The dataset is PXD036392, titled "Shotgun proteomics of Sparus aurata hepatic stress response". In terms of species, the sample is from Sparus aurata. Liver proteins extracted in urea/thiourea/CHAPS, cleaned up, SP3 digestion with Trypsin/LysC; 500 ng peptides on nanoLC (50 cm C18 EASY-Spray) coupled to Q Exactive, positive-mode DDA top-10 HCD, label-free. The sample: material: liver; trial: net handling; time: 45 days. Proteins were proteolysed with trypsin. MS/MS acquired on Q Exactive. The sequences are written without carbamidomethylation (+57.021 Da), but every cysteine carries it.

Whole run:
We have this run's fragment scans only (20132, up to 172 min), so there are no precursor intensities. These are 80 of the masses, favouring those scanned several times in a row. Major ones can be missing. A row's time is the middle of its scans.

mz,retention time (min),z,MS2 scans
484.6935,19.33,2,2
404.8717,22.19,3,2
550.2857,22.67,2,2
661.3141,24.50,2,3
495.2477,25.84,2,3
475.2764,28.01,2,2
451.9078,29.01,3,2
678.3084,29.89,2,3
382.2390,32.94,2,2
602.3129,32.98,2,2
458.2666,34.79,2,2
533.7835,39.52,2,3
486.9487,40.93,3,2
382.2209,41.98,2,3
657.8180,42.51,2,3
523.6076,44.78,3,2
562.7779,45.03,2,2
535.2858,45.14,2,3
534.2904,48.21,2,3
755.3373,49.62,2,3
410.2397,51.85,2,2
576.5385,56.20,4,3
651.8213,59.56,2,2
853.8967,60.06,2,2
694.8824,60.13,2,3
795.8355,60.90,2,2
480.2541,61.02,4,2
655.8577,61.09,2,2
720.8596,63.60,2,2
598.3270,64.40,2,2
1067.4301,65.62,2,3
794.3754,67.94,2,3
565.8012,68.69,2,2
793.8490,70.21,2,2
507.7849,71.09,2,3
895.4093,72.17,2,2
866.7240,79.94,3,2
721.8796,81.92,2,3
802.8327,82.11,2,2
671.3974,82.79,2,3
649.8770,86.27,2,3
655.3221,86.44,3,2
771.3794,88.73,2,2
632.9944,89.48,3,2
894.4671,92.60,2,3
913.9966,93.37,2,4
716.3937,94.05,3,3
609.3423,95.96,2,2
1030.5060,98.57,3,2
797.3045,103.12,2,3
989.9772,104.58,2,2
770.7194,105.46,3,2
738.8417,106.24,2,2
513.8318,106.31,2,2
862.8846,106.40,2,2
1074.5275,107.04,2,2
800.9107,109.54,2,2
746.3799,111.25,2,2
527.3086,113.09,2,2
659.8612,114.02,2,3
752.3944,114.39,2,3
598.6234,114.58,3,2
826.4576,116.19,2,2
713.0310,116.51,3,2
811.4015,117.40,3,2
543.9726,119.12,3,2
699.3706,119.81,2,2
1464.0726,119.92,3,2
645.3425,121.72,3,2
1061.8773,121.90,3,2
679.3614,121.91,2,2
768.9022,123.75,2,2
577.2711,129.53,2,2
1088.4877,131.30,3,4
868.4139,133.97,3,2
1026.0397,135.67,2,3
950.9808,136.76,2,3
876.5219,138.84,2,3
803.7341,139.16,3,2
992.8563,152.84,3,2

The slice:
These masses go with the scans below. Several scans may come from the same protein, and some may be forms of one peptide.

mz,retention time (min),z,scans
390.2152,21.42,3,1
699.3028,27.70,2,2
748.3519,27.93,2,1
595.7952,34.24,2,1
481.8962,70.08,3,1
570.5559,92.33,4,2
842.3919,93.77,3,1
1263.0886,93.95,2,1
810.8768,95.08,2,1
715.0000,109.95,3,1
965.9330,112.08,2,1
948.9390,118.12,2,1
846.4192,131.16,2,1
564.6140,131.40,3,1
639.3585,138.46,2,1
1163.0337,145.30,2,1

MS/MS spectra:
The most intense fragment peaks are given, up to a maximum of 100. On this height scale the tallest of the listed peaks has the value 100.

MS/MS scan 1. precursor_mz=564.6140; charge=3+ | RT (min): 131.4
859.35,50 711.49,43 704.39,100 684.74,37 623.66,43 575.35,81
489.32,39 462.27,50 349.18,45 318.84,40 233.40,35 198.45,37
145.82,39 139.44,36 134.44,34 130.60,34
Putative IDs:
  GAGTDEACLIEILSSR (prob. 0.90)
Protein: Annexin (LOC115571266, A0A671XDR7)
Marked peaks: {"y3": 349.18, "y4": 462.27, "y5": 575.35, "y6": 704.39}

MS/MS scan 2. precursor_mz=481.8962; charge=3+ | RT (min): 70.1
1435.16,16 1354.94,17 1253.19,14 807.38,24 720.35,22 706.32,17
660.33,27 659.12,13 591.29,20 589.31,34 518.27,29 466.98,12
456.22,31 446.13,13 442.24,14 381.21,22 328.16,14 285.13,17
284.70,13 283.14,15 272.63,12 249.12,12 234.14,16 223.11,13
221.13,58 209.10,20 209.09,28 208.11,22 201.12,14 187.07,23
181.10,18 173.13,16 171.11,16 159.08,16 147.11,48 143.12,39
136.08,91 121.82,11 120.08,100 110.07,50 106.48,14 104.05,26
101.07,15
Putative IDs:
  QPTFYSMAHFSK (prob. 0.99)
Protein: Glucosylceramidase (GBA1, A0A671WHI4)
Marked peaks: {"a1": 101.07, "Imm-M": 104.05, "Imm-H": 110.07, "Imm-F": 120.08, "Imm-Y": 136.08, "y1": 147.11, "b2-H2O": 208.11, "b2-NH3": 209.09, "internal-AH": 209.10, "internal-TF-CO": 221.13, "y2": 234.14, "internal-TF": 249.12, "internal-HF": 285.13, "y3": 381.21, "b4-H2O": 456.22, "y4": 518.27, "y5": 589.31, "b6-H2O": 706.32, "y6": 720.35, "y7": 807.38}

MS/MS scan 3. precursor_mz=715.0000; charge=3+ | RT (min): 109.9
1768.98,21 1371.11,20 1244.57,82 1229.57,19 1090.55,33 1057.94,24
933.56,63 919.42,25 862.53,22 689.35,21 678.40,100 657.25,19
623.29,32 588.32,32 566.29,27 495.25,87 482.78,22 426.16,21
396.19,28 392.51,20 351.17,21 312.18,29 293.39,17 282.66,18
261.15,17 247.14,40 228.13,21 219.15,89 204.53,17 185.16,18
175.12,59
Putative IDs:
  FVINFDYPNNSEDYIHR (prob. 0.90)
Protein: RNA helicase (DDX5, A0A671TY49)
Marked peaks: {"y1": 175.12, "a2": 219.15, "b2": 247.14, "y2": 312.18, "internal-FDY": 426.16, "y4": 588.32, "internal-PNNSED": 657.25, "y7": 919.42, "y10": 1244.57}

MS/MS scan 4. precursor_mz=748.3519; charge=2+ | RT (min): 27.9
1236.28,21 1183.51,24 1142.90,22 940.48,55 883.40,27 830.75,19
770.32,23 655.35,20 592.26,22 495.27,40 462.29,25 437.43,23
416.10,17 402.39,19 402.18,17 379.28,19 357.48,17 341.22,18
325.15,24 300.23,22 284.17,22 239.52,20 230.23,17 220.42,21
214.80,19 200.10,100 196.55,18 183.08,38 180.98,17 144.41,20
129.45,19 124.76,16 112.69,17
Putative IDs:
  AQLGGGELCDPNHK (prob. 0.90)
Protein: Apoptosis regulator BAX (BAX, A0A0B4KJW4)
Marked peaks: {"b2-NH3": 183.08, "b2": 200.10, "y2": 284.17, "y4": 495.27, "y11²⁺": 592.26, "y6": 770.32, "y7": 883.40, "y11": 1183.51}

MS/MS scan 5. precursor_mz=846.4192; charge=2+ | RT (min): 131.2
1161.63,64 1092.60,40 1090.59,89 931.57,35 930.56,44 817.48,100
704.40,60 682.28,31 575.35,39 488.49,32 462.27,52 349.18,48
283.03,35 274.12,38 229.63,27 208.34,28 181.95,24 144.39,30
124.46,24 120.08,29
The same neutral mass as scan 1, in a different charge state and at about the same time. Recurring here: scan 1's y3, y4, y5 and y6.
Putative IDs:
  GAGTDEACLIEILSSR (prob. 0.99)
Protein: Annexin (LOC115571266, A0A671XDR7)
Marked peaks: {"internal-CL": 274.12, "y3": 349.18, "y4": 462.27, "y5": 575.35, "y6": 704.40, "y7": 817.48, "y8": 930.56, "y9": 1090.59, "y10": 1161.63}

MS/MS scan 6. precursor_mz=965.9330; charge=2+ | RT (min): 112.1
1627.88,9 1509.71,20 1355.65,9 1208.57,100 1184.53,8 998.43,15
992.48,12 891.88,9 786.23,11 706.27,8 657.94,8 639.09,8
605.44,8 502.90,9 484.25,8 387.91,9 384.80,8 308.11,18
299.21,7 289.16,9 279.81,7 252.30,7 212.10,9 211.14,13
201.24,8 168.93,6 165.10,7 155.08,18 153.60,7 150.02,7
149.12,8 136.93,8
Putative IDs:
  FCNPGFPIGCYVTEGGR (prob. 0.90)
Protein: Transmembrane 9 superfamily member (TM9SF2, A0A671X164)
Marked peaks: {"internal-PG": 155.08, "internal-PI": 211.14, "internal-NP": 212.10, "y3": 289.16, "b2": 308.11, "b6-NH3": 706.27, "y9": 998.43, "y11": 1208.57, "y12": 1355.65, "y14": 1509.71}

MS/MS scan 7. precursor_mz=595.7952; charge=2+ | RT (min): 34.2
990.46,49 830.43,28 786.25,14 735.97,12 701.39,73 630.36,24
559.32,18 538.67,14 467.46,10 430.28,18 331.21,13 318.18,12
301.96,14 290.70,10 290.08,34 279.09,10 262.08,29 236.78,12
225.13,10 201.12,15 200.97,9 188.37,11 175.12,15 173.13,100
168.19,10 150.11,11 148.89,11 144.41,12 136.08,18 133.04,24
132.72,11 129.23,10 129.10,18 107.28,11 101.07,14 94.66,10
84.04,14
Putative IDs:
  TVCEAAEVGVR (prob. 0.99)
Protein: Perilipin (PLIN2, A0A671YVB0)
Marked peaks: {"Imm-E-H2O": 84.04, "Imm-C(cam)": 133.04, "a2": 173.13, "y1": 175.12, "b2": 201.12, "internal-CE-CO": 262.08, "internal-CE": 290.08, "y3": 331.21, "y4": 430.28, "y5": 559.32, "y6": 630.36, "y7": 701.39, "y8": 830.43, "y9": 990.46}

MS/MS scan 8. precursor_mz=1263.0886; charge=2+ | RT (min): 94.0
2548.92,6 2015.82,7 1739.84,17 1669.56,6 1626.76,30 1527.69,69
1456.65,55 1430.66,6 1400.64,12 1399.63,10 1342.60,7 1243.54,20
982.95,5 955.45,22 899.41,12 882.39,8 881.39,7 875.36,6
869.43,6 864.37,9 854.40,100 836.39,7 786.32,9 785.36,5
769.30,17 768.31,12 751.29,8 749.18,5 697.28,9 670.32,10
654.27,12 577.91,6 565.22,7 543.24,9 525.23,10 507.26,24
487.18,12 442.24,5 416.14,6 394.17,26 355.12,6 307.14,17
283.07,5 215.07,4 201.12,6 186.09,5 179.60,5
Putative IDs:
  EVANEGDALVAGGVCQTPSYLSCK (prob. 0.99)
Protein: Betaine homocysteine methyltransferase 6 (BHMT6, A0A0A6YZ07)
Marked peaks: {"internal-AN": 186.09, "a2": 201.12, "y2": 307.14, "y3": 394.17, "internal-NEGD": 416.14, "y4": 507.26, "b5-H2O": 525.23, "b5": 543.24, "y5": 670.32, "b7-H2O": 697.28, "b8-H2O": 768.31, "b8-NH3": 769.30, "b8": 786.32, "y7-H2O": 836.39, "y7": 854.40, "b9-H2O": 881.39, "b9-NH3": 882.39, "b9": 899.41, "y8": 955.45, "y10": 1243.54, "y11": 1342.60, "y12": 1399.63, "y12 M+1": 1400.64, "y13": 1456.65, "y14": 1527.69, "y15": 1626.76, "y16": 1739.84}

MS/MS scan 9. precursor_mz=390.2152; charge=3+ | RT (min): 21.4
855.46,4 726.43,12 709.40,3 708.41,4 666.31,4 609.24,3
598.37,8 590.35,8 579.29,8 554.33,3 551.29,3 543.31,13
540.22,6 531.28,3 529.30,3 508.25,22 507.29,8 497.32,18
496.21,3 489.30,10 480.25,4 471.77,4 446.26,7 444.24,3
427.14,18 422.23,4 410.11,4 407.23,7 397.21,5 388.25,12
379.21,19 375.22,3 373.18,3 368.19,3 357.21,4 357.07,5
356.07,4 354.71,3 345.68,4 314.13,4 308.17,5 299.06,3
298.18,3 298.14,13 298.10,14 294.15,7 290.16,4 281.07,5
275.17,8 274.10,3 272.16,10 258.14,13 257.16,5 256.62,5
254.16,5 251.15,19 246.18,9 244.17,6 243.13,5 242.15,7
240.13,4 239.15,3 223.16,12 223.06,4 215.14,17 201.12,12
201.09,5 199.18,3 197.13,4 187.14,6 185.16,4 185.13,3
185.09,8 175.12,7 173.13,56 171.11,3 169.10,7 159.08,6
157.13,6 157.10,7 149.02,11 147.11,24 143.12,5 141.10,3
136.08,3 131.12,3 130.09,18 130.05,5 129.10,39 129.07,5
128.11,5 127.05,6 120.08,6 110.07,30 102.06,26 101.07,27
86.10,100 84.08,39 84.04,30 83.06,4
Putative IDs:
  HLGAEATTLQK (prob. 0.99)
Protein: Coagulation factor IX (f9b, A0A671VI56)
Marked peaks: {"Imm-E-H2O": 84.04, "Imm-K-NH3": 84.08, "Imm-L/I": 86.10, "Imm-Q": 101.07, "Imm-E": 102.06, "Imm-H": 110.07, "y1-H2O": 129.10, "y1-NH3": 130.09, "y1": 147.11, "a2": 223.16, "internal-LGA": 242.15, "b2": 251.15, "y2-H2O": 257.16, "y2-NH3": 258.14, "y2": 275.17, "b3-H2O": 290.16, "b3": 308.17, "b4": 379.21, "y3": 388.25, "y8-H2O²⁺": 422.23, "internal-TTLQ": 444.24, "a5": 480.25, "y4": 489.30, "y10-H2O²⁺": 507.29, "b5": 508.25, "a6": 551.29, "b6": 579.29, "y5": 590.35}
Probable co-eluting peptide: CHELSPAEVK [z=3] - y2 246.18, b2 298.10, y3 375.22, b3 427.14, y4 446.26, b4 540.22, y5 543.31

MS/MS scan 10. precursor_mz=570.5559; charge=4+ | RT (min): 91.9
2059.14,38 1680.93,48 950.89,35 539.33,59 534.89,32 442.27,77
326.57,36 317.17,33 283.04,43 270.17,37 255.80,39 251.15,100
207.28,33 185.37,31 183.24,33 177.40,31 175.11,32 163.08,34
Putative IDs:
  LHPQKPMVVEPFSSYPPLGR (prob. 0.60)
Protein: Elongation factor 1-alpha (LOC115578802, A0A671YVJ2), if the peptide is right
Marked peaks: {"b2": 251.15, "y5²⁺": 270.17, "y4": 442.27, "y5": 539.33}

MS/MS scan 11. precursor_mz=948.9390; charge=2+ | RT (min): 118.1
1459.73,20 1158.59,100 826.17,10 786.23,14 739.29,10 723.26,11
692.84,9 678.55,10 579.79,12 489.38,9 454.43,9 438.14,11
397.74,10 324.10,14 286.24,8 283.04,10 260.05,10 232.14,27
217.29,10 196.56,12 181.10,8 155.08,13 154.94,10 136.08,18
Putative IDs:
  YCNPGFPIGCLVTADGR (prob. 0.90)
Protein: Transmembrane 9 superfamily member (tm9sf5, A0A671UZ79)
Marked peaks: {"Imm-Y": 136.08, "internal-PG": 155.08, "y2": 232.14, "b2": 324.10, "b3": 438.14, "y11²⁺": 579.79, "b6": 739.29, "y11": 1158.59, "y14": 1459.73}

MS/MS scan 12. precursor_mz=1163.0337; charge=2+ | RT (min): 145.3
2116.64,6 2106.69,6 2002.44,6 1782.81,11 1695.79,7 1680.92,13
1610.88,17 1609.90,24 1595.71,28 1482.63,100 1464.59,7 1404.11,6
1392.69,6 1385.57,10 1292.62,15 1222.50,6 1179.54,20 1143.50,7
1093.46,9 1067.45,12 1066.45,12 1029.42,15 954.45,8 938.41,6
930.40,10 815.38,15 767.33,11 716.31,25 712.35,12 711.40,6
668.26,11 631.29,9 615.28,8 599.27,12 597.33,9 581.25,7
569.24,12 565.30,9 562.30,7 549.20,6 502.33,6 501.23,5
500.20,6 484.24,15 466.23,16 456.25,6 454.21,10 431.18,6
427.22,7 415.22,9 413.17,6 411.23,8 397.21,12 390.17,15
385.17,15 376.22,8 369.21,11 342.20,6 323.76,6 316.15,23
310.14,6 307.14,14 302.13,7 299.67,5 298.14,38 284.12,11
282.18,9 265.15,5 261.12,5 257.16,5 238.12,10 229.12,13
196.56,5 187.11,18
Putative IDs:
  LDSVESVLPYEYDVFDFCK (prob. 0.99)
Protein: Transmembrane 9 superfamily member (tm9sf5, A0A671UZ79)
Marked peaks: {"internal-SV": 187.11, "b2": 229.12, "internal-PY": 261.12, "internal-DSV-H2O": 284.12, "b3-H2O": 298.14, "internal-DSV": 302.13, "y2": 307.14, "b3": 316.15, "internal-PYE": 390.17, "b4-H2O": 397.21, "b4": 415.22, "internal-DSVE": 431.18, "y3": 454.21, "y4": 569.24, "b6": 631.29, "internal-PYEYD": 668.26, "b7-H2O": 712.35, "y5": 716.31, "internal-PYEYDV": 767.33, "y6": 815.38, "y7": 930.40, "y8": 1093.46, "y9": 1222.50, "y10": 1385.57, "y11": 1482.63, "y12": 1595.71}

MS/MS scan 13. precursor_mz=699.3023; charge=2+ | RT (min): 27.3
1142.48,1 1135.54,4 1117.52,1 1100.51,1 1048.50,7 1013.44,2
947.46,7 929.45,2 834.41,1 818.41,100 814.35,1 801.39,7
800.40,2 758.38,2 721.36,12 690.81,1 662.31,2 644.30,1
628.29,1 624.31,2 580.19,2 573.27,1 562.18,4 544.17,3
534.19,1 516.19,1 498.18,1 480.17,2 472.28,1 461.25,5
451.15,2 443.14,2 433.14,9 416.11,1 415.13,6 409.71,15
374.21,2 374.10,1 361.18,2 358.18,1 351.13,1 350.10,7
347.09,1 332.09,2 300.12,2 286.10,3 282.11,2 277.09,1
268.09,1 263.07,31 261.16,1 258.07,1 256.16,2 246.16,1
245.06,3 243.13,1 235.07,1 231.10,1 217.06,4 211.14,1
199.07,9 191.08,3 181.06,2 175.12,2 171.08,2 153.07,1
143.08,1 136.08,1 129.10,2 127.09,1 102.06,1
Putative IDs:
  M(ox)DSTEPPYSQAR (prob. 0.99)
Protein: Elongation factor 1-alpha (LOC115578802, A0A671YVJ2)
Marked peaks: {"Imm-E": 102.06, "Imm-Y": 136.08, "y1": 175.12, "b2-CH4SO": 199.07, "internal-TE": 231.10, "a2": 235.07, "b2-H2O": 245.06, "y2": 246.16, "b2": 263.07, "b3-CH4SO": 286.10, "b3-H2O": 332.09, "b3": 350.10, "internal-PPY": 358.18, "y6²⁺": 361.18, "y3": 374.21, "y7²⁺": 409.71, "b4-H2O": 433.14, "b4": 451.15, "y4": 461.25, "b5-CH4SO": 516.19, "b5-H2O": 562.18, "internal-PPYSQ": 573.27, "b5": 580.19, "y5": 624.31, "internal-PPYSQA": 644.30, "y6": 721.36, "y7-H2O": 800.40, "y7-NH3": 801.39, "y7": 818.41, "y8-H2O": 929.45, "y8": 947.46, "y9": 1048.50, "y10-H2O": 1117.52, "y10": 1135.54}

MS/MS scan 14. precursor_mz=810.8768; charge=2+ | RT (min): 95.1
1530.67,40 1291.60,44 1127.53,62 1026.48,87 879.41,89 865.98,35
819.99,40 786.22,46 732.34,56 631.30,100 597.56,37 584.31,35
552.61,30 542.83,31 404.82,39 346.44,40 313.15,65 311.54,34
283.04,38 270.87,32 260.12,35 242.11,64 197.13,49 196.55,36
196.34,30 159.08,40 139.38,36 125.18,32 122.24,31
Putative IDs:
  TGTAYTFFTPNNMR (prob. 0.99)
Protein: RNA helicase (DDX5, A0A671TY49)
Marked peaks: {"b2": 159.08, "b3-H2O": 242.11, "b3": 260.12, "b4-H2O": 313.15, "y5": 631.30, "y6": 732.34, "y7": 879.41, "y8": 1026.48, "y9": 1127.53}

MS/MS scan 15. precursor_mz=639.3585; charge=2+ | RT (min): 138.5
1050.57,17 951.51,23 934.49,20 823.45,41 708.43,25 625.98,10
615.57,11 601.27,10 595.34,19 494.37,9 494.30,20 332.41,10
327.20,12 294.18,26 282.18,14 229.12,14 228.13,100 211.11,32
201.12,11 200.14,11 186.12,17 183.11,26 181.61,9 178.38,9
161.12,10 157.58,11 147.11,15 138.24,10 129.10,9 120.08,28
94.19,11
Putative IDs:
  INVQDITSLFK (prob. 0.99)
Protein: Caspase-6 (CASP6, A0A671WSW7)
Marked peaks: {"Imm-F": 120.08, "y1-H2O": 129.10, "y1": 147.11, "internal-SL-H2O": 183.11, "a2": 200.14, "internal-SL": 201.12, "b2-NH3": 211.11, "b2": 228.13, "internal-DI": 229.12, "y2": 294.18, "b3": 327.20, "y4": 494.30, "y5": 595.34, "y6": 708.43, "y7": 823.45, "y8-NH3": 934.49, "y8": 951.51, "y9": 1050.57}

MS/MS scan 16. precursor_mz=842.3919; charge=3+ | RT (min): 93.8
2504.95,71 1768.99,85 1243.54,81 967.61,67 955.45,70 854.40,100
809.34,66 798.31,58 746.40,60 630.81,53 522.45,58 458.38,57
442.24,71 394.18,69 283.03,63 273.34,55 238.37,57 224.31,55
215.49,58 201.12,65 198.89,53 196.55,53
The same neutral mass as scan 8, in a different charge state and at about the same time. The peaks in common include scan 8's y3, y7, y8 and y10.
Putative IDs:
  EVANEGDALVAGGVCQTPSYLSCK (prob. 0.60)
Protein: Betaine homocysteine methyltransferase 6 (BHMT6, A0A0A6YZ07), if the peptide is right
Marked peaks: {"a2": 201.12, "y3": 394.18, "y7": 854.40, "y8": 955.45, "y10": 1243.54}

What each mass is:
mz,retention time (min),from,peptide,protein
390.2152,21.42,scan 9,HLGAEATTLQK,f9b
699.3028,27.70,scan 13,M(ox)DSTEPPYSQAR,Elongation factor 1-alpha (A0A671YVJ2)
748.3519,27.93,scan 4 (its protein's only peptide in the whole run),AQLGGGELCDPNHK,BAX (rests on one peptide)
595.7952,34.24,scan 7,TVCEAAEVGVR,PLIN2
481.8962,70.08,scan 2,QPTFYSMAHFSK,GBA1
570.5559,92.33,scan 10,LHPQKPMVVEPFSSYPPLGR (uncertain),"Elongation factor 1-alpha (A0A671YVJ2), if the peptide is right"
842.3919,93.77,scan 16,EVANEGDALVAGGVCQTPSYLSCK (uncertain),"BHMT6, if the peptide is right"
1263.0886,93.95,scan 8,EVANEGDALVAGGVCQTPSYLSCK,BHMT6
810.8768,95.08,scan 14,TGTAYTFFTPNNMR,DDX5
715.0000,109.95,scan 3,FVINFDYPNNSEDYIHR,DDX5
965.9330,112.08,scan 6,FCNPGFPIGCYVTEGGR,TM9SF2
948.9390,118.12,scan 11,YCNPGFPIGCLVTADGR,tm9sf5
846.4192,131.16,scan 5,GAGTDEACLIEILSSR,Annexin (A0A671XDR7)
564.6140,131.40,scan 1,GAGTDEACLIEILSSR,Annexin (A0A671XDR7)
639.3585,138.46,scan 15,INVQDITSLFK,CASP6
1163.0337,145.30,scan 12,LDSVESVLPYEYDVFDFCK,tm9sf5

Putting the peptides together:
- Scans 3 and 14: 2 peptides of RNA helicase (DDX5, A0A671TY49). These scans cover residues 431-447 and 457-470 of its 635 residues.
- Scans 11 and 12: 2 peptides of Transmembrane 9 superfamily member (tm9sf5, A0A671UZ79). These scans cover residues 56-74 and 162-178 of its 653 residues.